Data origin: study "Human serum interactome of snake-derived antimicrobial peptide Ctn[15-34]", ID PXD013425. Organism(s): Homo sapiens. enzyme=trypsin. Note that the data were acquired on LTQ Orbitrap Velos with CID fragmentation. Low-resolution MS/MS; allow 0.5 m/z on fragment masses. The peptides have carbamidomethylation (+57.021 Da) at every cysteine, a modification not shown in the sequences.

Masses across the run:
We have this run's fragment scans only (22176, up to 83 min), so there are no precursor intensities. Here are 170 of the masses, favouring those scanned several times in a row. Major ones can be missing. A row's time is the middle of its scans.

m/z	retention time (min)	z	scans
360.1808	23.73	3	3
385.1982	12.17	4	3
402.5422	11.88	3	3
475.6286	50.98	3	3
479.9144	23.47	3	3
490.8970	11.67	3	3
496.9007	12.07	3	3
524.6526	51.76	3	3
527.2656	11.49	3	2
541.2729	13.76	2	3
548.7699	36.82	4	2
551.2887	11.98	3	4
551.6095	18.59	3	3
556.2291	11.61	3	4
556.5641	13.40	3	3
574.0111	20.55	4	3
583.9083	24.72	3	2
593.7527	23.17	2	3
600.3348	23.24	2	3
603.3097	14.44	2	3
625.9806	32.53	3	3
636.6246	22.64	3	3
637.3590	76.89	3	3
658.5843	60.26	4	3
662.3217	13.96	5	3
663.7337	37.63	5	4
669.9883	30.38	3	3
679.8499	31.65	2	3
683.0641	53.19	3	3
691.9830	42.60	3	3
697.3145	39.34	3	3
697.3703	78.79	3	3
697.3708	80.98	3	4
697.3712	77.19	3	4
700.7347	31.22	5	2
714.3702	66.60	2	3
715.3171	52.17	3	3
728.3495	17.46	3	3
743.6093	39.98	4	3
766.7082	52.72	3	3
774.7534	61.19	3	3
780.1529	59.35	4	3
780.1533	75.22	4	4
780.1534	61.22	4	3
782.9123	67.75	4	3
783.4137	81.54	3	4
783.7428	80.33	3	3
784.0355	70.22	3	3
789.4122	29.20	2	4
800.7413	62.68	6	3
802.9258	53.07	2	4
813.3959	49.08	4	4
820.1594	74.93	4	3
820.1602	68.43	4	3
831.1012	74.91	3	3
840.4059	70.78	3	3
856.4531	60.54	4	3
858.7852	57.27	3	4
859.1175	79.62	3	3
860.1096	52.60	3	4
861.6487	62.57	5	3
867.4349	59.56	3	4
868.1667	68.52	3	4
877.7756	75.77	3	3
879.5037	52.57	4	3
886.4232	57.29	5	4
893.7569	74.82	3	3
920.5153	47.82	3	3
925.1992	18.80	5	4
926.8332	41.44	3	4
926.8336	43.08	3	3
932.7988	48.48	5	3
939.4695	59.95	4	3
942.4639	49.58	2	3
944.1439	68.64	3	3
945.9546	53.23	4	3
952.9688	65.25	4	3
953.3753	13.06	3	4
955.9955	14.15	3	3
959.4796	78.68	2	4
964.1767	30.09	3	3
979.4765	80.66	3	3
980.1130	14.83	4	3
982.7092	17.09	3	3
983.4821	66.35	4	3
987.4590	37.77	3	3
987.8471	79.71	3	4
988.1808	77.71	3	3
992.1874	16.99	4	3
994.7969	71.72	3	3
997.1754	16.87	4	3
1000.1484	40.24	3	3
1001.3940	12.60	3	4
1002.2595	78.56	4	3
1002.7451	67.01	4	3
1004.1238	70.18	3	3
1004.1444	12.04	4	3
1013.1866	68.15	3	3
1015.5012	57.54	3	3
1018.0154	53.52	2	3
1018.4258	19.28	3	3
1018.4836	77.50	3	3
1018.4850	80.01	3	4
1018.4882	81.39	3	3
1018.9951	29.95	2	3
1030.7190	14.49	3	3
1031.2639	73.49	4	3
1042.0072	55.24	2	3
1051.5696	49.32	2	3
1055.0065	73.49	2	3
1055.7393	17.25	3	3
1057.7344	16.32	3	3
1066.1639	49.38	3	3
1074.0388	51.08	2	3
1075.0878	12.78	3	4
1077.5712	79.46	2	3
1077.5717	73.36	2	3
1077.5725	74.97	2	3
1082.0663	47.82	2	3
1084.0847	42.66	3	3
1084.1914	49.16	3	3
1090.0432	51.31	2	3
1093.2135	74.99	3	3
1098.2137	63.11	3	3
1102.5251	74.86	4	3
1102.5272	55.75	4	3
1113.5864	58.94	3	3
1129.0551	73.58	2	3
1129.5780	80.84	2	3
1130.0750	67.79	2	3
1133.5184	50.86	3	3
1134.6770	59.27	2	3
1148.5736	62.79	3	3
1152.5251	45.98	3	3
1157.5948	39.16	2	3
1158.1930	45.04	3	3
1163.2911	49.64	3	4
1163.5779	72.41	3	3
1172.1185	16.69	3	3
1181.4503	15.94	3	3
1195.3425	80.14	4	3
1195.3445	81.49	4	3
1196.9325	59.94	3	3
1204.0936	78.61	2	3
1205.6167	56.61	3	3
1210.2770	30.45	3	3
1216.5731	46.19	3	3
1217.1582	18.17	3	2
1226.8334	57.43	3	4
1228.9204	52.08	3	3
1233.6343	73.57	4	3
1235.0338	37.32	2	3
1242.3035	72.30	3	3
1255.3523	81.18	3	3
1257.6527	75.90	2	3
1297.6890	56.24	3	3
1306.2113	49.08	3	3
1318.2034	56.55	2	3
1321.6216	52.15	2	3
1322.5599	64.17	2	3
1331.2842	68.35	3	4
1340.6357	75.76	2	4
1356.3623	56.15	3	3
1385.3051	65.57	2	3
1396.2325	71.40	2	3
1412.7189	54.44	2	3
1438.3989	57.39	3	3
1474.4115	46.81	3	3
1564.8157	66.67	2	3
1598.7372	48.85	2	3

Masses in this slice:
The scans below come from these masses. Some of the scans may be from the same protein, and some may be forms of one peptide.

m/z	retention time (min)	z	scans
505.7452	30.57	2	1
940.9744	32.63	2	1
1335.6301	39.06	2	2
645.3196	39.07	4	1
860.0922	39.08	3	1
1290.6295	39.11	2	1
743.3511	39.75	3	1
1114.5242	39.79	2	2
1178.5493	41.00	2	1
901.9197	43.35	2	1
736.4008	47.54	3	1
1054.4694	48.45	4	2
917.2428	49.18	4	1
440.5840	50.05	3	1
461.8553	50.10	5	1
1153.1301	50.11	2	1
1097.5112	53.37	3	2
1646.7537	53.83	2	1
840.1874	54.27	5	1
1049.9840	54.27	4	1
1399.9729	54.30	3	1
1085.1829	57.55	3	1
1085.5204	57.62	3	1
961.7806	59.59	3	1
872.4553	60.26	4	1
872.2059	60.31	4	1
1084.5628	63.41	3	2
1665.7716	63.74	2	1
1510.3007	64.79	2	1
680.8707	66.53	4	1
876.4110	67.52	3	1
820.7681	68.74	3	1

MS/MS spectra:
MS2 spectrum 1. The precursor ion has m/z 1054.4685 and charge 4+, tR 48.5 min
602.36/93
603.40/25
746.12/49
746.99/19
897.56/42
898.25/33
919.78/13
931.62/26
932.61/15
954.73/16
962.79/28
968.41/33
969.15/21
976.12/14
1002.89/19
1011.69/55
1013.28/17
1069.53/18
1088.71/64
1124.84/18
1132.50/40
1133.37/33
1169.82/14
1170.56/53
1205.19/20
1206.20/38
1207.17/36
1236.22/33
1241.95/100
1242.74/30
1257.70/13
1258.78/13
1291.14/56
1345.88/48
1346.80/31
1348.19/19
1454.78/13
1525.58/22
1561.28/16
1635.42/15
Assignments:
ion	m/z
y5	602.36
y5 iso1	603.40
y14++	746.12
y25+++	897.56
b17++ or y18++	976.12
y19++	1011.69
y34+++	1241.95
y25++	1345.88
b27-H2O++	1454.78
b13	1525.58
Suggested sequence: MDVFSQNMFCAGHPSLKQDACQGDSGGVFAVRDPNTDR - about even
From: Complement C1r subcomponent (C1R, P00736), if the peptide is right

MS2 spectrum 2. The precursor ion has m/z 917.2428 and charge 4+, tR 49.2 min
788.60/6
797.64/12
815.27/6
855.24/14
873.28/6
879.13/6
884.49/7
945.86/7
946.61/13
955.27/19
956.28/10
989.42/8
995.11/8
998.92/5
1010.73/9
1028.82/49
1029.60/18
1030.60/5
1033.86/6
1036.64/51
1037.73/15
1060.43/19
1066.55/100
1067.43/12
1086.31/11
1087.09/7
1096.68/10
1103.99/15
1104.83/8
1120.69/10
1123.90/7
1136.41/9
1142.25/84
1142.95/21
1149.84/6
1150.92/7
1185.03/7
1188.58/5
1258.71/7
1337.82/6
Assignments:
ion	m/z
b14++	797.64
y17++	855.24
b15++	879.13
y19++	955.27
y29+++	1028.82
y20++	1036.64
y30+++	1066.55
y21++	1086.31
y11	1096.68
y31+++	1103.99
y32+++	1142.25
y13	1337.82
Suggested sequence: IQNILTEEPKVTQVYAENGTVLQGSTVASVYKGK at M+1 - more likely than not; alternatively IQNILTEEPKVTQVYAEN[Deamidated]GTVLQGSTVASVYKGK - less likely
From: Serum paraoxonase/arylesterase 1 (PON1, P27169)

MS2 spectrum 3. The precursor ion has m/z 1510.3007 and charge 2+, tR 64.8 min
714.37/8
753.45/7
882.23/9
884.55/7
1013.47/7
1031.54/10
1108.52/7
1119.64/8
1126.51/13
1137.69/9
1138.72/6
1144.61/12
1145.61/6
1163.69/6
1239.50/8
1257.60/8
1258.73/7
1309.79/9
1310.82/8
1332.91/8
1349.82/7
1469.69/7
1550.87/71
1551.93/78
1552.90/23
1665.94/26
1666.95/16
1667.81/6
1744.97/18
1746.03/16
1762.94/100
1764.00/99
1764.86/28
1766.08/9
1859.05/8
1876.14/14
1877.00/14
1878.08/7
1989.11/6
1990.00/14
Assignments:
ion	m/z
y17++	882.23
b9-H2O	884.55
b10-H2O	1013.47
b10	1031.54
b11-H2O	1126.51
b11	1144.61
b12-H2O	1239.50
b12	1257.60
b12 iso1	1258.73
y12	1309.79
y12 iso1	1310.82
b14	1469.69
y15	1550.87
y15 iso1	1551.93
y16	1665.94
y16 iso1	1666.95
y17-H2O	1744.97
y17-H2O iso1	1746.03
y17	1762.94
y17 iso1	1764.00
y18-NH3	1859.05
y18	1876.14
y18 iso1	1877.00
y19	1989.11
Suggested sequence: GIETGSEDLEILPN[Deamidated]GLAFISSGLKYPGIK - about even
From: Serum paraoxonase/arylesterase 1 (PON1, P27169), if the peptide is right

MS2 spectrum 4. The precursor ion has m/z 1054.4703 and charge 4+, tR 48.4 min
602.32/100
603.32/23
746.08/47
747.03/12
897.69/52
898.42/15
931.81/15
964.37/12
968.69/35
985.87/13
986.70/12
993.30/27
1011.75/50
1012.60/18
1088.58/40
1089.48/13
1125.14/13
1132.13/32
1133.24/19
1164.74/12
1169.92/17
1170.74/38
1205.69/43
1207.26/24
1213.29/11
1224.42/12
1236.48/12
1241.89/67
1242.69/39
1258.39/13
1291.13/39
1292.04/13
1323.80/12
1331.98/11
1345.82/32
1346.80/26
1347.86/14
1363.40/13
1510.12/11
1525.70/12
Assignments:
ion	m/z
y5	602.32
y5 iso1	603.32
y14++	746.08
y25+++	897.69
y28+++	985.87
y19++	1011.75
b19-H2O++ or y30+++	1088.58
y31+++	1132.13
y32+++	1169.92
b21++	1213.29
y34+++	1241.89
y36+++	1323.80
y25++	1345.82
b24++	1363.40
b13	1525.70
Suggested sequence: MDVFSQNMFCAGHPSLKQDACQGDSGGVFAVRDPNTDR - highly likely
From: Complement C1r subcomponent (C1R, P00736)

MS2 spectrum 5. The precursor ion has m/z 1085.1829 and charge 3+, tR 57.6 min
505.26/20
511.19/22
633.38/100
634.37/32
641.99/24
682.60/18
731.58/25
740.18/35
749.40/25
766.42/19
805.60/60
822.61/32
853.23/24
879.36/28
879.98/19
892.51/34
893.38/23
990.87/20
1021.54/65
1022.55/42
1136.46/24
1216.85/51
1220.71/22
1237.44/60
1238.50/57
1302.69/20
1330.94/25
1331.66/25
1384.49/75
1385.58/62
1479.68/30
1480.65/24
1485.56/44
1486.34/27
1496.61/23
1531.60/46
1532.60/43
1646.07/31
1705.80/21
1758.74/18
Assignments:
ion	m/z
y9++	511.19
y5	633.38
y5 iso1	634.37
b12++	641.99
b13-H2O++	682.60
y13++	766.42
b15++ or y7	805.60
b7 or y14++	822.61
b16-H2O++	853.23
y15++	879.36
y8	892.51
y8 iso1	893.38
y27+++	990.87
y9	1021.54
y9 iso1	1022.55
y10	1136.46
y22++	1216.85
y11	1237.44
y11 iso1	1238.50
y24++	1330.94
y12	1384.49
y12 iso1	1385.58
b14-NH3	1479.68
b14-NH3 iso1	1480.65
y27++	1485.56
b14	1496.61
y13	1531.60
y13 iso1	1532.60
Suggested sequence: QRPPDLDTSSNAVDLLFFTDESGDSRGWK - almost certain
From: Complement C1r subcomponent (C1R, P00736)

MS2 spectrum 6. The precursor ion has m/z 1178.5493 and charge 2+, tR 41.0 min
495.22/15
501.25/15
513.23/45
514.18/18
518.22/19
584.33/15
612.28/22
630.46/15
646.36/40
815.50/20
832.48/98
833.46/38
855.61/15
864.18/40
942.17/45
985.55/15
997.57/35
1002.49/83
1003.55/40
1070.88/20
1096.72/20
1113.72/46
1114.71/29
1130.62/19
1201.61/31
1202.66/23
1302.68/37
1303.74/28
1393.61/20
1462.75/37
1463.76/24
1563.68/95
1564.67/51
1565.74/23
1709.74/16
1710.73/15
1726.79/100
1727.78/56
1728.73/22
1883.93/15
Assignments:
ion	m/z
y4-NH3	501.25
b5-H2O	513.23
y4	518.22
b6-H2O	612.28
b6	630.46
y5	646.36
y6	832.48
y6 iso1	833.46
y14++	864.18
y16++	942.17
y8-NH3	985.55
y8	1002.49
y8 iso1	1003.55
y18++	1070.88
y9	1130.62
y10	1201.61
y10 iso1	1202.66
y11	1302.68
y11 iso1	1303.74
b13-H2O	1393.61
y12	1462.75
y12 iso1	1463.76
y13	1563.68
y13 iso1	1564.67
y14-NH3	1709.74
y14	1726.79
y14 iso1	1727.78
Suggested sequence: ESEQGVYTCTAQGIWKNEQK - almost certain
From: Complement C1r subcomponent (C1R, P00736)

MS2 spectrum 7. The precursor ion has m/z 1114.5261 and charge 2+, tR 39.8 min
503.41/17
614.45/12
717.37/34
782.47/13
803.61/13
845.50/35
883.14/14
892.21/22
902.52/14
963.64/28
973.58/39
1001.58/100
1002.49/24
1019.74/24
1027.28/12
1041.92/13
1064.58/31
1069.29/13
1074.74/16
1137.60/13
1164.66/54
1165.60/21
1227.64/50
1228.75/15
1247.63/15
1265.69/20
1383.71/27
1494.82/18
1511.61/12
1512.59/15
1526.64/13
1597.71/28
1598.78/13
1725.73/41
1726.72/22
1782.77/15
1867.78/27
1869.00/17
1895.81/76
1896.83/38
Assignments:
ion	m/z
y4	503.41
y10++ or y5-NH3	614.45
b7	717.37
y7	803.61
b8	845.50
b17++	892.21
b9	902.52
y8	963.64
b10	1001.58
b10 iso1	1002.49
y9	1064.58
b11	1164.66
b11 iso1	1165.60
y10	1227.64
y10 iso1	1228.75
b12-H2O	1247.63
b12	1265.69
y12	1383.71
y13-NH3	1494.82
y13	1511.61
b14	1526.64
b15	1597.71
b15 iso1	1598.78
b16	1725.73
b16 iso1	1726.72
b17	1782.77
b18	1895.81
b18 iso1	1896.83
Suggested sequence: AGSRESEQGVYTCTAQGIWK - almost certain
From: Complement C1r subcomponent (C1R, P00736)

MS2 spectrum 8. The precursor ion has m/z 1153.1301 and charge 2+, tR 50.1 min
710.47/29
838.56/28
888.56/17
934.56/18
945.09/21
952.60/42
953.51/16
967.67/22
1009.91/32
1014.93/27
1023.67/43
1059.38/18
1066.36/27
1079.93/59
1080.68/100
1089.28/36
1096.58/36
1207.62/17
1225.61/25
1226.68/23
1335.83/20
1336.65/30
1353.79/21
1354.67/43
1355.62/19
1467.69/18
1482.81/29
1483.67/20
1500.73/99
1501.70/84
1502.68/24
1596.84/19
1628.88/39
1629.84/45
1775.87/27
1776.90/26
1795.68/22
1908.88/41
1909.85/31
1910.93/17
Assignments:
ion	m/z
y6	710.47
y7	838.56
y14++	888.56
b8-H2O	934.56
y15++	945.09
b8	952.60
b8 iso1	953.51
y8	967.67
y16++	1009.91
b17++	1023.67
y17++	1059.38
b9	1080.68
y9	1096.58
y10-H2O	1207.62
y10	1225.61
y10 iso1	1226.68
y11-NH3	1336.65
y11	1353.79
b12	1467.69
y12-H2O	1482.81
y12-H2O iso1	1483.67
y12	1500.73
y12 iso1	1501.70
y13	1628.88
y13 iso1	1629.84
y14	1775.87
y14 iso1	1776.90
b16	1908.88
b16 iso1	1909.85
Suggested sequence: STVELFKFQEEEKSLLHLK - almost certain
From: Serum paraoxonase/arylesterase 1 (PON1, P27169)

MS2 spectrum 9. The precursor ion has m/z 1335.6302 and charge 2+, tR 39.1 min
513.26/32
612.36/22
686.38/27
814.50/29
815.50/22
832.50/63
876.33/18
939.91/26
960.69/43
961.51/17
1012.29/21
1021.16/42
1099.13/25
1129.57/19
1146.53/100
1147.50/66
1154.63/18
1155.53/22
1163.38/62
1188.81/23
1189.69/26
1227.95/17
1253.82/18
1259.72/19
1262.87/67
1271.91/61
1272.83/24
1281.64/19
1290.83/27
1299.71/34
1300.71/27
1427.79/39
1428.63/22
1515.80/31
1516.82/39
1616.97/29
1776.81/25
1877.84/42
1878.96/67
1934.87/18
Compared with scan 6, this peptide measures about 314.16 Da heavier. Moved by the same mass: that scan's y4 to 832.50 (y7 here), y5 to 960.69 (y8 here), y6 to 1146.53 (y9 here), y10 to 1515.80 (y13 here), y11 to 1616.97 (y14 here).
Assignments:
ion	m/z
b5-H2O	513.26
b6-H2O	612.36
y7-H2O	814.50
y7	832.50
b8-H2O	876.33
y16++	939.91
y8	960.69
y8 iso1	961.51
y17-H2O++	1012.29
y17++	1021.16
y19++	1099.13
y9-NH3	1129.57
y9	1146.53
y9 iso1	1147.50
b10	1155.53
y20++	1163.38
y21++	1227.95
y10	1259.72
b22++	1262.87
y11-NH3	1299.71
y11-NH3 iso1	1300.71
y13	1515.80
y14	1616.97
y15	1776.81
y16	1877.84
b17-H2O	1934.87
Suggested sequence: ESEQGVYTCTAQGIWKNEQKGEK - almost certain
From: Complement C1r subcomponent (C1R, P00736)

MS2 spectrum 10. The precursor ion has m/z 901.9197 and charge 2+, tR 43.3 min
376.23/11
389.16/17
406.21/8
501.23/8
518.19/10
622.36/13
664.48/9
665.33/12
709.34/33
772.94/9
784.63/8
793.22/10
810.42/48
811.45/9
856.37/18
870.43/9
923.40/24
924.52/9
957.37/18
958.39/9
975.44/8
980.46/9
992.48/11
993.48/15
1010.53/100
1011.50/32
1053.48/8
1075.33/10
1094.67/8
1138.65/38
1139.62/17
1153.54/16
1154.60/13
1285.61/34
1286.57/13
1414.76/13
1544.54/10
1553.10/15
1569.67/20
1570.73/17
Assignments:
ion	m/z
b3	389.16
b4-NH3	501.23
b4	518.19
y5	622.36
b5	665.33
y6	709.34
y7	810.42
y7 iso1	811.45
y8	923.40
y8 iso1	924.52
b8-H2O	975.44
y9-H2O	992.48
b8	993.48
y9	1010.53
y9 iso1	1011.50
b9	1094.67
y10	1138.65
y10 iso1	1139.62
a10	1153.54
y11	1285.61
y11 iso1	1286.57
y12	1414.76
b13	1569.67
b13 iso1	1570.73
Suggested sequence: CVEEFKSLTSCLDSK - almost certain
From: Apolipoprotein M (APOM, O95445)

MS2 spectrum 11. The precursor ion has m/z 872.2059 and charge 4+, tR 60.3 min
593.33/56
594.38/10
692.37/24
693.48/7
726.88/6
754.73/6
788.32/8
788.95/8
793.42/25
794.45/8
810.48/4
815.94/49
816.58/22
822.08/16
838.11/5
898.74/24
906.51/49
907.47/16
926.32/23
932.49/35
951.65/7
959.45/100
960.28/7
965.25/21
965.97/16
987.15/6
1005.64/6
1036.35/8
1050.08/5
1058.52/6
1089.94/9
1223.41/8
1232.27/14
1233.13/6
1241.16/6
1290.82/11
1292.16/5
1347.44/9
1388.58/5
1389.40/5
Assignments:
ion	m/z
y5	593.33
y5 iso1	594.38
y6	692.37
y6 iso1	693.48
b14++	788.95
y7	793.42
y7 iso1	794.45
y8	906.51
y8 iso1	907.47
b17++	951.65
y9	1005.64
b19++	1089.94
b22-H2O++	1232.27
b22++	1241.16
b23++	1290.82
b24++	1347.44
Suggested sequence: LFGEVTSPLFPKPYPNNFETTTVITVPTGYR - highly likely
From: Complement C1r subcomponent (C1R, P00736)

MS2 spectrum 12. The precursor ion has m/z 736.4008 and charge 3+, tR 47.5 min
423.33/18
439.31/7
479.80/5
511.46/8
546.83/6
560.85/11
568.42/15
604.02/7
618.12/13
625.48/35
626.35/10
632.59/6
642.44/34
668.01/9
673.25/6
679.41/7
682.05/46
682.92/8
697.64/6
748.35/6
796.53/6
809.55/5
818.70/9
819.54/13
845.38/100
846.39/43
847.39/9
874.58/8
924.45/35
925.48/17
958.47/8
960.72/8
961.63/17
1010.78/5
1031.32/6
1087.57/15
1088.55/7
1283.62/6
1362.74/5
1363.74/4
Assignments:
ion	m/z
y7++	423.33
y8++	479.80
b9++	511.46
b10++	560.85
b5	568.42
b11++	625.48
y11++	642.44
b6-H2O	679.41
b12++	682.05
y6	748.35
b7	796.53
y7	845.38
y7 iso1	846.39
b8	924.45
b8 iso1	925.48
y8	958.47
b18++	1031.32
y9	1087.57
y9 iso1	1088.55
y11	1283.62
b12	1362.74
b12 iso1	1363.74
Suggested sequence: LNALREVQPVELPNCN[Deamidated]LVK - about even; alternatively LNALREVQPVELPN[Deamidated]CNLVK - less likely
From: Serum paraoxonase/arylesterase 1 (PON1, P27169)

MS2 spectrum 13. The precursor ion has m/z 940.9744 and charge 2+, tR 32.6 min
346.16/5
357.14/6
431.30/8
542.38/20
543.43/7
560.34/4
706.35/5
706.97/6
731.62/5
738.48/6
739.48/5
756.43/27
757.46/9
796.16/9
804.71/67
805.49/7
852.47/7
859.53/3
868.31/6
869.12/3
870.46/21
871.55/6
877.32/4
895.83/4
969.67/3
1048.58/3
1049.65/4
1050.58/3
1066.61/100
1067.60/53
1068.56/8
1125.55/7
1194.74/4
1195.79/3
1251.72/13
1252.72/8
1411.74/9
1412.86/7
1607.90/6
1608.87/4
Assignments:
ion	m/z
y3	431.30
y4-H2O	542.38
y4-H2O iso1	543.43
y4	560.34
y12++	706.35
y6-H2O	738.48
y6	756.43
y6 iso1	757.46
y14++	804.71
y7-H2O	852.47
y7	870.46
y7 iso1	871.55
y8	969.67
y9-H2O	1048.58
y9-NH3	1049.65
y9-NH3 iso1	1050.58
y9	1066.61
y9 iso1	1067.60
b10	1125.55
y10	1194.74
y10 iso1	1195.79
y11	1251.72
y11 iso1	1252.72
y12	1411.74
y12 iso1	1412.86
y14	1607.90
y14 iso1	1608.87
Suggested sequence: CLPVCGKPVNPVEQRQ - almost certain
From: Complement C1r subcomponent (C1R, P00736)

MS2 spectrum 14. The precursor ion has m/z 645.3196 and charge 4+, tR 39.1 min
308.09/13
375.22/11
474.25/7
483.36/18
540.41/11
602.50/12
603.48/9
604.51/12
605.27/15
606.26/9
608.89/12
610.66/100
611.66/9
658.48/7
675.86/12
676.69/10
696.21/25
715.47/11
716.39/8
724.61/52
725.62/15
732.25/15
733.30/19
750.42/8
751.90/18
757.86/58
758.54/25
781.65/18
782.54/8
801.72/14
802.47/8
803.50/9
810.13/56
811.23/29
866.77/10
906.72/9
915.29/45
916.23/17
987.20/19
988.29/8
Assignments:
ion	m/z
b2	308.09
y13+++	483.36
y15+++	540.41
y17+++	610.66
y19+++	658.48
y12++	675.86
y20+++	696.21
y13++	724.61
b7-H2O	732.25
b7	750.42
y22+++	757.86
y14++	781.65
y15++	810.13
y16++	866.77
y17++	915.29
y19++	987.20
Suggested sequence: FCGQLGSPLGNPPGKKEFMSQGNK - highly likely
From: Complement C1r subcomponent (C1R, P00736)

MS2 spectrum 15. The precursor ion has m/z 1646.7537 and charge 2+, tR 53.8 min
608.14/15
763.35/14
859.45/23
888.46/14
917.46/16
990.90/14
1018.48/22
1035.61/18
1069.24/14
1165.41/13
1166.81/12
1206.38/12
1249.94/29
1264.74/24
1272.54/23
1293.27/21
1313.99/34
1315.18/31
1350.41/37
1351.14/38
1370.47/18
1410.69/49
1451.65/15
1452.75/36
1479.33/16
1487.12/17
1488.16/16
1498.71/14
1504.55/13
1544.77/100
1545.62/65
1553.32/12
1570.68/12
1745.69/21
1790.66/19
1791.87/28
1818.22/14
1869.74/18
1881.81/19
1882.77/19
Assignments:
ion	m/z
y9-NH3	1018.48
y9	1035.61
y21++	1272.54
b21++ or y11	1313.99
y12	1410.69
y24++ or b23++	1451.65
b25++	1544.77
y13	1570.68
b15	1881.81
b15 iso1	1882.77
Suggested sequence: FLEPFDIDDHQQVHCPYDQLQIYAN[Deamidated]GK at M+1 - more likely than not; alternatively FLEPFDIDDHQQ[Deamidated]VHCPYDQLQIYAN[Deamidated]GK - less likely
From: Complement C1r subcomponent (C1R, P00736)

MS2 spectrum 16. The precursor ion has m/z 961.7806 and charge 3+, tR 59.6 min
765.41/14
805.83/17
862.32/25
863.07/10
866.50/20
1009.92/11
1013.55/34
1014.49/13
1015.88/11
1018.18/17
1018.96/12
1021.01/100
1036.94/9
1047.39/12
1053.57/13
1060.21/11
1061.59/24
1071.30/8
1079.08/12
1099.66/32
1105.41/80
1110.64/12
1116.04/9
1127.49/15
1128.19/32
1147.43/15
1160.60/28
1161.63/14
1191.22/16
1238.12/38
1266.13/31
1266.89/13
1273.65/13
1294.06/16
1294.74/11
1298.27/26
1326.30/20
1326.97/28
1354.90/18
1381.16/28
Assignments:
ion	m/z
y7	765.41
y8	866.50
b18++	1009.92
y9	1013.55
y9 iso1	1014.49
b19++	1060.21
y10	1160.60
y10 iso1	1161.63
y11	1273.65
Suggested sequence: QRPPDLDTSSN[Deamidated]AVDLLFFTDESGDSR - less likely; alternatively Q[Deamidated]RPPDLDTSSNAVDLLFFTDESGDSR - less likely
From: Complement C1r subcomponent (C1R, P00736), if the peptide is right

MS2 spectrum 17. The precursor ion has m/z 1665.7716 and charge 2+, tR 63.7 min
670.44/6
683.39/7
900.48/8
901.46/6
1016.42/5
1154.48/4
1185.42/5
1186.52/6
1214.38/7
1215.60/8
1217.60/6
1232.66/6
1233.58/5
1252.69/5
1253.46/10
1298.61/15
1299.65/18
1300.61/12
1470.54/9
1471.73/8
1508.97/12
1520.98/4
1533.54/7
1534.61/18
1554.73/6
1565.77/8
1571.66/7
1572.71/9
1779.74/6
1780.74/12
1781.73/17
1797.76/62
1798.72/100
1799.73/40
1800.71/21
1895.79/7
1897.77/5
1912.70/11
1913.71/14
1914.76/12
Assignments:
ion	m/z
y6	683.39
y8	900.48
y8 iso1	901.46
y21-H2O++	1154.48
y10	1185.42
b11-H2O	1214.38
b11-NH3	1215.60
b11	1232.66
b11 iso1	1233.58
y11	1298.61
y13	1470.54
y13 iso1	1471.73
b14	1533.54
y14-NH3	1554.73
y28++	1565.77
y14	1571.66
y14 iso1	1572.71
y16-H2O	1779.74
y16-NH3	1780.74
y16-NH3 iso1	1781.73
y16	1797.76
y17-NH3	1895.79
y17	1912.70
y17 iso1	1913.71
Suggested sequence: SLDFNTLVDNISVDPETGDLWVGCHPNGMK - highly likely
From: Serum paraoxonase/arylesterase 1 (PON1, P27169)

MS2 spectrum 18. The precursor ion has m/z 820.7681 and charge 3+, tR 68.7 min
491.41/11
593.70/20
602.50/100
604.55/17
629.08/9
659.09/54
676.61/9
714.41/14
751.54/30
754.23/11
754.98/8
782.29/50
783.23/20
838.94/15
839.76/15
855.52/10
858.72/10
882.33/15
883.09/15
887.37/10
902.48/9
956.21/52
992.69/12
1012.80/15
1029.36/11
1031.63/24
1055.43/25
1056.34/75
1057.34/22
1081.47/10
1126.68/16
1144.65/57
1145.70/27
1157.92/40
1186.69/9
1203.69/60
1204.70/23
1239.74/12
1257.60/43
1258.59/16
Assignments:
ion	m/z
y5	491.41
y12++	602.50
y6	604.55
y13++	659.09
y7	751.54
b17++	855.52
b9	902.48
y10	992.69
b20++	1029.36
b10	1031.63
y21++	1081.47
b11-H2O	1126.68
b11	1144.65
b23++	1157.92
y12	1203.69
y12 iso1	1204.70
b12-H2O	1239.74
b12	1257.60
b12 iso1	1258.59
Suggested sequence: GIETGSEDLEILPNGLAFISSGLK - highly likely
From: Serum paraoxonase/arylesterase 1 (PON1, P27169)

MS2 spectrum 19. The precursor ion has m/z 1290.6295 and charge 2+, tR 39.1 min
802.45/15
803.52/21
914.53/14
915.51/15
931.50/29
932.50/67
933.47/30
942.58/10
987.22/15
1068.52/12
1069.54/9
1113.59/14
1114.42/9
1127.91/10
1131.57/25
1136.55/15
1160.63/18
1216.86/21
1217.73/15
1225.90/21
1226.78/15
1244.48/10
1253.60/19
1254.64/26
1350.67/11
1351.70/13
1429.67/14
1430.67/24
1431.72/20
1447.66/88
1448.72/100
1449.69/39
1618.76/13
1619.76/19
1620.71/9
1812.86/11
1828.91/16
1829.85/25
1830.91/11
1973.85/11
Assignments:
ion	m/z
y17++	915.51
a9	932.50
b9-H2O	942.58
y9	1069.54
b11-H2O	1113.59
b11	1131.57
y22++	1136.55
y23++	1216.86
y11	1254.64
y12	1351.70
y13-H2O	1430.67
y13	1448.72
y13 iso1	1449.69
y15	1619.76
y15 iso1	1620.71
y17-NH3	1812.86
y17	1829.85
y17 iso1	1830.91
y19	1973.85
Suggested sequence: FCGQLGSPLGNPPGKKEFMSQGN[Deamidated]K at M+1 - more likely than not; alternatively FCGQLGSPLGNPPGKKEFMSQ[Deamidated]GNK at M+1 - less likely
From: Complement C1r subcomponent (C1R, P00736)

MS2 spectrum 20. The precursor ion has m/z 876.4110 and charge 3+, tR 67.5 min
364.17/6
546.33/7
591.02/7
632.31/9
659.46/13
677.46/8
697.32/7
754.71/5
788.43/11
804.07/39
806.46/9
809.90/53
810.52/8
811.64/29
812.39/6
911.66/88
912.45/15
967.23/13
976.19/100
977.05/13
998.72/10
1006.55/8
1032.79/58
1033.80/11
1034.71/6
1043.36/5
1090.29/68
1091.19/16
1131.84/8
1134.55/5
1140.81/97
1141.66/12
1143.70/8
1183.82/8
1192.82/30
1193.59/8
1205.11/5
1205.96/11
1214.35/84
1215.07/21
Assignments:
ion	m/z
b8	804.07
b16++	811.64
y19++	976.19
y9	1006.55
y11	1192.82
y23-H2O++	1205.11
y23++	1214.35
Suggested sequence: TVCISDAGACGETLSVTSEENSLVK - highly likely
From: Methyl-CpG-binding domain protein 4 (MBD4, O95243)

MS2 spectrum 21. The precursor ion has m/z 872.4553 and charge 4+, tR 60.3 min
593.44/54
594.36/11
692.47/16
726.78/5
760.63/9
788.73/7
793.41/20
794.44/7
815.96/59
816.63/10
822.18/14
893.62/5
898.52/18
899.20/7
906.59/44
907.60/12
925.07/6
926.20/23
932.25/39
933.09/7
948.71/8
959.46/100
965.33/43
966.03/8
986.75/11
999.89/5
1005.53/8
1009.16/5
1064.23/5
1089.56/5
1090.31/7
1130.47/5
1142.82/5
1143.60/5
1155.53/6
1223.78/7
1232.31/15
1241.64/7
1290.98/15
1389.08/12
Assignments:
ion	m/z
y5	593.44
y5 iso1	594.36
y6	692.47
y7	793.41
y7 iso1	794.44
y8	906.59
y8 iso1	907.60
y9	1005.53
b22-H2O++	1232.31
b23++	1290.98
b25-H2O++	1389.08
Suggested sequence: LFGEVTSPLFPKPYPNNFETTTVITVPTGYR at M+1 - less likely; alternatively LFGEVTSPLFPKPYPNN[Deamidated]FETTTVITVPTGYR - less likely; alternatively LFGEVTSPLFPKPYPN[Deamidated]NFETTTVITVPTGYR - less likely
From: Complement C1r subcomponent (C1R, P00736), if the peptide is right

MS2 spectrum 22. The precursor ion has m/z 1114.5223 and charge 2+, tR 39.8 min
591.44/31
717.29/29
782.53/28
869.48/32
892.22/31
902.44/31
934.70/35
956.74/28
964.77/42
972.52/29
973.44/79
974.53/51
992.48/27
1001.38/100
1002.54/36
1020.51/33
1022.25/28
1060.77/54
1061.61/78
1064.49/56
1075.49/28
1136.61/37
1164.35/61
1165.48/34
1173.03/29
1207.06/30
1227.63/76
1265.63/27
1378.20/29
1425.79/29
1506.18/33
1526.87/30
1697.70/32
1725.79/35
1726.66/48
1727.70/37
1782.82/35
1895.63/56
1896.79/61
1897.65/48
The same precursor as scan 7 and at about the same time. Recurring here: scan 7's b10, b11, b12, b16, b17, b18, y9 and y10.
Assignments:
ion	m/z
b7	717.29
b9	902.44
b10	1001.38
b10 iso1	1002.54
y9	1064.49
b11	1164.35
b11 iso1	1165.48
y10	1227.63
b12	1265.63
b13	1425.79
b16	1725.79
b17	1782.82
b18	1895.63
b18 iso1	1896.79
Suggested sequence: AGSRESEQGVYTCTAQGIWK - almost certain
From: Complement C1r subcomponent (C1R, P00736)

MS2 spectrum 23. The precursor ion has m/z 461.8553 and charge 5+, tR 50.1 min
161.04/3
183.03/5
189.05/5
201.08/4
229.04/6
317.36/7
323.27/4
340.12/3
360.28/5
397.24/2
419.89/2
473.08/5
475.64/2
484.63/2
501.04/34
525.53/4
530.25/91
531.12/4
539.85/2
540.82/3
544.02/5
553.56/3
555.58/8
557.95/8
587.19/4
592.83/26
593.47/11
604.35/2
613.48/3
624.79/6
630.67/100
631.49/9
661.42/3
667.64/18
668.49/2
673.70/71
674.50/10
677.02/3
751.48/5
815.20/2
Assignments:
ion	m/z
a2	161.04
b2	189.05
y3	397.24
y7++	419.89
y12+++	501.04
b5	530.25
b5 iso1	531.12
b9++	540.82
y14+++	592.83
b15-H2O+++	593.47
y10++	613.48
y15+++	630.67
y16-H2O+++	667.64
y16+++	673.70
y13++	815.20
Suggested sequence: STVELFKFQEEEKSLLHLK - almost certain
From: Serum paraoxonase/arylesterase 1 (PON1, P27169)

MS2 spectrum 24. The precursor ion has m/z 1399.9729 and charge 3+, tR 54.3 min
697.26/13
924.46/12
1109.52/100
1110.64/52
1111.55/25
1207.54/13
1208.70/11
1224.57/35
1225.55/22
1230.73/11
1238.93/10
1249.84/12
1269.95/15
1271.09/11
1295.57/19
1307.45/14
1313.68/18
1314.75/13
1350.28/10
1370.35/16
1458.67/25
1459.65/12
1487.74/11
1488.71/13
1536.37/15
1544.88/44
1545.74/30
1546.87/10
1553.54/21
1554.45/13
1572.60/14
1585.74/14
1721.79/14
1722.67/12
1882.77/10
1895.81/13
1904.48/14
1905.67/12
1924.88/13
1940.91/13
Assignments:
ion	m/z
y6	697.26
y8	924.46
y10	1109.52
y10 iso1	1110.64
y11-NH3	1207.54
y11-NH3 iso1	1208.70
y11	1224.57
y11 iso1	1225.55
y21++	1238.93
b20++	1249.84
y12	1295.57
y22++ or y33-H2O+++	1307.45
y13	1458.67
y13 iso1	1459.65
b24++	1487.74
b25-H2O++	1536.37
y26-H2O++ or b25++	1544.88
b13	1585.74
b15	1882.77
y32-H2O++	1895.81
y17	1940.91
Suggested sequence: FLEPFDIDDHQQ[Deamidated]VHCPYDQLQIYAN[Deamidated]GKNIGEFCGK - less likely; alternatively FLEPFDIDDHQ[Deamidated]QVHCPYDQLQIYAN[Deamidated]GKNIGEFCGK - less likely; alternatively FLEPFDIDDHQQVHCPYDQLQIYAN[Deamidated]GKNIGEFCGK at M+1 - less likely; alternatively FLEPFDIDDHQQVHCPYDQ[Deamidated]LQIYAN[Deamidated]GKNIGEFCGK - less likely
From: Complement C1r subcomponent (C1R, P00736), if the peptide is right

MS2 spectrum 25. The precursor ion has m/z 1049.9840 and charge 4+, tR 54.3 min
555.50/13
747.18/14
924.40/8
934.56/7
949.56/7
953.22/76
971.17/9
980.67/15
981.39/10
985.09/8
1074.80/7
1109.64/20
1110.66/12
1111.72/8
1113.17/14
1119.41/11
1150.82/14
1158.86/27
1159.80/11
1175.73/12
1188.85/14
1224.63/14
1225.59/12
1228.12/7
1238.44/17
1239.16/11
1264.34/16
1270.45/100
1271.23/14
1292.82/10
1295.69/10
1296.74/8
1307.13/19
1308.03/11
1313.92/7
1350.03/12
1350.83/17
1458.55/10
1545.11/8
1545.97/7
Assignments:
ion	m/z
y10++	555.50
y8	924.40
a8	949.56
y17++	971.17
y10	1109.64
y10 iso1	1110.66
y20++	1158.86
y30+++	1188.85
y11	1224.63
y11 iso1	1225.59
y21++	1238.44
y12	1295.69
y12 iso1	1296.74
y22++	1307.13
b21++	1313.92
y34+++	1350.83
y13	1458.55
Suggested sequence: FLEPFDIDDHQQVHCPYDQLQIYAN[Deamidated]GKNIGEFCGK - highly likely
From: Complement C1r subcomponent (C1R, P00736)

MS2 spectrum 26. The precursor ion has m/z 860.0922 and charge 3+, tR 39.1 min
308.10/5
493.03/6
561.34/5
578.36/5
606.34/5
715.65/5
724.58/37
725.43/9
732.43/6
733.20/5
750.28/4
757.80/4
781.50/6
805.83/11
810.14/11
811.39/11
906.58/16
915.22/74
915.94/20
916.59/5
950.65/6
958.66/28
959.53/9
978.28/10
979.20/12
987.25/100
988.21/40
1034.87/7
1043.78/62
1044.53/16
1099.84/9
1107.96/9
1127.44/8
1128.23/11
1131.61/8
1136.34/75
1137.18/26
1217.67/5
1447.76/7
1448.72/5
The same neutral mass as scan 14, in a different charge state and at about the same time. Recurring here: that scan's b2, b7, y13++, y14++, y15++, y17++, y19++ and y22+++.
Assignments:
ion	m/z
b2	308.10
b4	493.03
b5	606.34
y13++	724.58
b7-H2O	732.43
b7	750.28
y22+++	757.80
y14++	781.50
y15++	810.14
y7	811.39
y17++	915.22
y18++	958.66
y19-H2O++	978.28
y19++	987.25
y20++	1043.78
y21++	1107.96
b11	1131.61
y22++	1136.34
y13	1447.76
y13 iso1	1448.72
Suggested sequence: FCGQLGSPLGNPPGKKEFMSQGNK - highly likely
From: Complement C1r subcomponent (C1R, P00736)

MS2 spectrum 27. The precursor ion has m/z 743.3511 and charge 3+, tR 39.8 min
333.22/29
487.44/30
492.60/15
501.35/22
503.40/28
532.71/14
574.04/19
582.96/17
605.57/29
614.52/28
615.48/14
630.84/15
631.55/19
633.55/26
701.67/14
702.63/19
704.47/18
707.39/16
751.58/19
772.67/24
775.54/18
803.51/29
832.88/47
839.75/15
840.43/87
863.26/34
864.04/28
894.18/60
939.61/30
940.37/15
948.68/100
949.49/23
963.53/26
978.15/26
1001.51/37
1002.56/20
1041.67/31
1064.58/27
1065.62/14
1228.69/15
Same neutral mass as scan 7, at another charge and at about the same time. The peaks in common include scan 7's b10, y4, y7, y8 and y9.
Assignments:
ion	m/z
y2	333.22
b5 or b10++	501.35
y4	503.40
b11-H2O++	574.04
b11++	582.96
y10-H2O++	605.57
y10++	614.52
y5	631.55
b12++	633.55
b13-H2O++	704.47
y7	803.51
b16++	863.26
b18-H2O++	939.61
b18++	948.68
y8	963.53
b10	1001.51
b10 iso1	1002.56
b19++	1041.67
y9	1064.58
y9 iso1	1065.62
Suggested sequence: AGSRESEQGVYTCTAQGIWK - almost certain
From: Complement C1r subcomponent (C1R, P00736)

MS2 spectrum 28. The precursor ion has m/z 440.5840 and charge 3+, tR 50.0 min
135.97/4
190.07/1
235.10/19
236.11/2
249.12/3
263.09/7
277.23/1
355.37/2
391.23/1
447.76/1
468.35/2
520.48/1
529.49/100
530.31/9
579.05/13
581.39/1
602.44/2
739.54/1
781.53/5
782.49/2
Assignments:
ion	m/z
a2 or y4++	235.10
b2	263.09
y4	468.35
y9++	529.49
y10++	579.05
y5	581.39
y7	781.53
y7 iso1	782.49
Suggested sequence: YVYIAELLAHK - almost certain
From: Serum paraoxonase/arylesterase 1 (PON1, P27169)

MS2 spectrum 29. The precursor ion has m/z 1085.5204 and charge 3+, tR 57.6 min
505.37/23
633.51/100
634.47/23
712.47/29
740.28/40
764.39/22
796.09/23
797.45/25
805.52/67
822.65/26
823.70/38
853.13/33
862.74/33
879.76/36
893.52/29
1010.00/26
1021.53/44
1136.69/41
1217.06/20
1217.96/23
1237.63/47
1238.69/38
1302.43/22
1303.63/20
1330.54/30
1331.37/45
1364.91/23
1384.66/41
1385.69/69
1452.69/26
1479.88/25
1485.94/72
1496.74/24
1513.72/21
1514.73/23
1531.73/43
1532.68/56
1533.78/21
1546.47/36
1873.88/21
Assignments:
ion	m/z
y5	633.51
y5 iso1	634.47
y7	805.52
b7 or y14++	822.65
b16-H2O++	853.13
y15++	879.76
y9	1021.53
y10	1136.69
y22++	1217.06
y11	1237.63
y11 iso1	1238.69
b24-H2O++	1302.43
y24++	1330.54
y12	1384.66
b14	1496.74
y13-H2O	1513.72
y13-NH3	1514.73
y13	1531.73
Suggested sequence: QRPPDLDTSSNAVDLLFFTDESGDSRGWK at M+1 - less likely
From: Complement C1r subcomponent (C1R, P00736), if the peptide is right

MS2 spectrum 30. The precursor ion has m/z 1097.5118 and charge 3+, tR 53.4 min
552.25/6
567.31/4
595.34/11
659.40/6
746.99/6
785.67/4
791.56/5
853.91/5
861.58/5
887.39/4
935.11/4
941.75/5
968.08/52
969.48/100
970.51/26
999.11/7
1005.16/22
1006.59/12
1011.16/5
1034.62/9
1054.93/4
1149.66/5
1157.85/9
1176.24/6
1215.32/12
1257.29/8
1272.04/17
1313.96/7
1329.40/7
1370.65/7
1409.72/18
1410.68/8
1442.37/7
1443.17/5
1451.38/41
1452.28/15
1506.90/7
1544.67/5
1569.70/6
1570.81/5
Against scan 25, the neutral mass is about 906.39 Da lighter. Shifted by that mass, divided by the ion's charge: that scan's y13 to 552.25 (y5 here), y21++ to 785.67 (y13++ here), y22++ to 853.91 (y14++ here).
Assignments:
ion	m/z
y5	552.25
y13++	785.67
y14++	853.91
b14++	861.58
b15++	941.75
y25-H2O+++ or y25-NH3+++	1005.16
y9	1034.62
y10	1149.66
y19++	1157.85
y20++	1215.32
y21++	1272.04
y22++	1329.40
y12	1409.72
y12 iso1	1410.68
y24++	1451.38
y13	1569.70
y13 iso1	1570.81
Suggested sequence: FLEPFDIDDHQQVHCPYDQLQIYANGK - almost certain
From: Complement C1r subcomponent (C1R, P00736)

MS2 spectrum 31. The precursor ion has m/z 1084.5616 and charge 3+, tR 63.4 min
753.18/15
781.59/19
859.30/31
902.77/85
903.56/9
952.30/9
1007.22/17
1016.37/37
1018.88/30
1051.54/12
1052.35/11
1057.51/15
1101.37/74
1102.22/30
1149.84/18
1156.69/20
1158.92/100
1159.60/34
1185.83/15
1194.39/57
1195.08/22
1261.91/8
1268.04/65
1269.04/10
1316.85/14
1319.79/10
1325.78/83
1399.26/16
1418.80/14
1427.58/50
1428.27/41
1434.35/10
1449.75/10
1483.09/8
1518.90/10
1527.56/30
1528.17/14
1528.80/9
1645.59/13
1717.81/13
Assignments:
ion	m/z
y13++	753.18
y7	781.59
y15++	859.30
y16++	902.77
y18-H2O++	1007.22
y18++	1016.37
y28+++	1018.88
b10	1051.54
y9	1057.51
y20++	1101.37
y21-H2O++	1149.84
y10	1156.69
y21++	1158.92
y22++	1194.39
y23++	1268.04
y11	1319.79
y26++	1427.58
y28++	1527.56
Suggested sequence: VVAEGFDFAN[Deamidated]GINISPDGKYVYIAELLAHK - more likely than not; alternatively VVAEGFDFANGIN[Deamidated]ISPDGKYVYIAELLAHK - less likely
From: Serum paraoxonase/arylesterase 1 (PON1, P27169), if the peptide is right

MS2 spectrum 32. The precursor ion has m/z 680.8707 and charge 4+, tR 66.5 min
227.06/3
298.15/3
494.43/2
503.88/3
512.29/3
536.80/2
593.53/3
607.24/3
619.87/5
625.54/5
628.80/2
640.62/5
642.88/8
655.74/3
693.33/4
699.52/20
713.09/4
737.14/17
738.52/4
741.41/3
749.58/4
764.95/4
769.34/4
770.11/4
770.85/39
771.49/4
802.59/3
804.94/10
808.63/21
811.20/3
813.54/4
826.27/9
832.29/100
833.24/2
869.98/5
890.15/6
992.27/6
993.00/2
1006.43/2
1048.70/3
Assignments:
ion	m/z
b2	227.06
b3	298.15
b5-H2O	494.43
y8++	503.88
b5	512.29
b6	625.54
y16+++	642.88
y18+++	699.52
y19+++	737.14
b7	738.52
y6	741.41
y12++	769.34
y20+++	770.85
y13++	804.94
y21+++	808.63
y22-H2O+++	826.27
y22+++	832.29
y15++	890.15
y17++	992.27
y8	1006.43
y18++	1048.70
Suggested sequence: LIALTLLGM[Oxidation]GLALFRN[Deamidated]HQSSYQTR - more likely than not; alternatively LIALTLLGM[Oxidation]GLALFRNHQ[Deamidated]SSYQTR - less likely; alternatively LIALTLLGM[Oxidation]GLALFR[Deamidated]NHQSSYQTR - less likely
From: Serum paraoxonase/arylesterase 1 (PON1, P27169)

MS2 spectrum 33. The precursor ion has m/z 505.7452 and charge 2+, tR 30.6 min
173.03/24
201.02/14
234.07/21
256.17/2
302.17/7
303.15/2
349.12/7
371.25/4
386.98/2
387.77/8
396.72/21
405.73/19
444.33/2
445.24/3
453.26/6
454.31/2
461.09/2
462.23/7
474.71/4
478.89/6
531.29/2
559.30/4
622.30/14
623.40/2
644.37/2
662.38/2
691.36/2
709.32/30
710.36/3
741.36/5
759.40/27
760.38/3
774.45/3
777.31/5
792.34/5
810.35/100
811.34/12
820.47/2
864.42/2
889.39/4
Relative to scan 10, the neutral mass is about 792.35 Da lighter. Shared peaks include scan 10's y5, y6 and y7. Moved by the same mass: scan 10's b8 to 201.02 (b2 here), b9 to 302.17 (b3 here), b13 to 777.31 (b7 here).
Assignments:
ion	m/z
a2	173.03
b2	201.02
y2	234.07
b3	302.17
y3	349.12
b4-H2O	371.25
y7-H2O++	396.72
y7++	405.73
y4-NH3	445.24
b5-H2O	531.29
y5	622.30
y5 iso1	623.40
b6-H2O	644.37
b6	662.38
y6-H2O	691.36
y6	709.32
y6 iso1	710.36
b7-H2O	759.40
b7-H2O iso1	760.38
b7	777.31
y7-H2O	792.34
y7	810.35
y7 iso1	811.34
b8	864.42
Suggested sequence: SLTSCLDSK - almost certain
From: Apolipoprotein M (APOM, O95445)

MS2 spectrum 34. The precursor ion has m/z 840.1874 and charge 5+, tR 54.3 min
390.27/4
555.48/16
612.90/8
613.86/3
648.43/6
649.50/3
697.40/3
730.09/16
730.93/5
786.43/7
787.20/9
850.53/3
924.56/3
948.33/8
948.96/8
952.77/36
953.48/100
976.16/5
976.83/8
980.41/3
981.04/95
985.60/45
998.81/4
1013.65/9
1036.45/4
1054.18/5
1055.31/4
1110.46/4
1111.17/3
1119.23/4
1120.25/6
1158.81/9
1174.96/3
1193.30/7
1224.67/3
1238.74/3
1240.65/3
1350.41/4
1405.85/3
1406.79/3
The same neutral mass as scan 25, at another charge and at about the same time. Recurring here: that scan's y8, y10++, y11, y20++ and y21++.
Assignments:
ion	m/z
b3	390.27
y10++	555.48
y11++	612.90
y12++	648.43
y6	697.40
y13++	730.09
y14++	786.43
y15++	850.53
y8	924.56
b16-H2O++	981.04
y20++	1158.81
b19++	1193.30
y11	1224.67
y21++	1238.74
b20-H2O++	1240.65
Suggested sequence: FLEPFDIDDHQQVHCPYDQLQIYAN[Deamidated]GKNIGEFCGK - more likely than not; alternatively FLEPFDIDDHQQVHCPYDQLQIYANGKN[Deamidated]IGEFCGK - less likely
From: Complement C1r subcomponent (C1R, P00736)

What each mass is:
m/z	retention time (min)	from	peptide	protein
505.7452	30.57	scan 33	SLTSCLDSK	APOM
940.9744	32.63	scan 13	CLPVCGKPVNPVEQRQ	C1R
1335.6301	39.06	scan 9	ESEQGVYTCTAQGIWKNEQKGEK	C1R
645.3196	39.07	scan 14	FCGQLGSPLGNPPGKKEFMSQGNK	C1R
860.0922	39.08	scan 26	FCGQLGSPLGNPPGKKEFMSQGNK	C1R
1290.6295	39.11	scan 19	FCGQLGSPLGNPPGKKEFMSQGN[Deamidated]K at M+1 (uncertain)	C1R
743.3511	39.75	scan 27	AGSRESEQGVYTCTAQGIWK	C1R
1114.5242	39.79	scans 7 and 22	AGSRESEQGVYTCTAQGIWK	C1R
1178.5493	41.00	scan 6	ESEQGVYTCTAQGIWKNEQK	C1R
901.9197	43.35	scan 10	CVEEFKSLTSCLDSK	APOM
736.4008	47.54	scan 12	LNALREVQPVELPNCN[Deamidated]LVK (site uncertain)	PON1
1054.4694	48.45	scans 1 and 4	MDVFSQNMFCAGHPSLKQDACQGDSGGVFAVRDPNTDR	C1R
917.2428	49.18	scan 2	IQNILTEEPKVTQVYAENGTVLQGSTVASVYKGK at M+1 (uncertain)	PON1
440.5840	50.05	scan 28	YVYIAELLAHK	PON1
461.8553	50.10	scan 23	STVELFKFQEEEKSLLHLK	PON1
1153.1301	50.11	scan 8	STVELFKFQEEEKSLLHLK	PON1
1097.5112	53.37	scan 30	FLEPFDIDDHQQVHCPYDQLQIYANGK	C1R
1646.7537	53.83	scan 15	FLEPFDIDDHQQVHCPYDQLQIYAN[Deamidated]GK at M+1 (modification uncertain)	C1R
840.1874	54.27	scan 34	FLEPFDIDDHQQVHCPYDQLQIYAN[Deamidated]GKNIGEFCGK (site uncertain)	C1R
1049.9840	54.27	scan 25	FLEPFDIDDHQQVHCPYDQLQIYAN[Deamidated]GKNIGEFCGK	C1R
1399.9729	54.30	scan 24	FLEPFDIDDHQQ[Deamidated]VHCPYDQLQIYAN[Deamidated]GKNIGEFCGK (only a guess)	C1R, if the peptide is right
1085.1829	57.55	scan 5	QRPPDLDTSSNAVDLLFFTDESGDSRGWK	C1R
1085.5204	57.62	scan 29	QRPPDLDTSSNAVDLLFFTDESGDSRGWK at M+1 (only a guess)	C1R, if the peptide is right
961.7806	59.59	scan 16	QRPPDLDTSSN[Deamidated]AVDLLFFTDESGDSR (only a guess)	C1R, if the peptide is right
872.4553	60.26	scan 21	LFGEVTSPLFPKPYPNNFETTTVITVPTGYR at M+1 (only a guess)	C1R, if the peptide is right
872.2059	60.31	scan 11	LFGEVTSPLFPKPYPNNFETTTVITVPTGYR	C1R
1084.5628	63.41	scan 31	VVAEGFDFAN[Deamidated]GINISPDGKYVYIAELLAHK (uncertain)	PON1, if the peptide is right
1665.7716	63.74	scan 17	SLDFNTLVDNISVDPETGDLWVGCHPNGMK	PON1
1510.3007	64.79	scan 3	GIETGSEDLEILPN[Deamidated]GLAFISSGLKYPGIK (uncertain)	PON1, if the peptide is right
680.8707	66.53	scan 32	LIALTLLGM[Oxidation]GLALFRN[Deamidated]HQSSYQTR (site uncertain)	PON1
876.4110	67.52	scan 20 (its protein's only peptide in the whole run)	TVCISDAGACGETLSVTSEENSLVK	MBD4 (rests on one peptide)
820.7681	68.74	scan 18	GIETGSEDLEILPNGLAFISSGLK	PON1

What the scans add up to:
- Scans 2, 8, 12, 17, 18, 23, 28 and 32: 7 peptides of Serum paraoxonase/arylesterase 1 (PON1, P27169). These scans cover residues 4-70, 139-157, 234-244, 261-290 and 307-340 of its 355 residues. Scans 3 and 31 may belong here too.
- Scans 4, 5, 6, 7, 9, 11, 13, 14, 15, 19, 22, 25, 26, 27, 30 and 34: 10 peptides of Complement C1r subcomponent (C1R, P00736). These scans cover residues 25-55, 88-111, 236-299, 417-443, 447-462 and 630-667 of its 705 residues. Scans 1, 16, 21, 24 and 29 may belong here too.
- Scans 10 and 33: 2 peptides of Apolipoprotein M (APOM, O95445). These scans cover residues 157-171 of its 188 residues.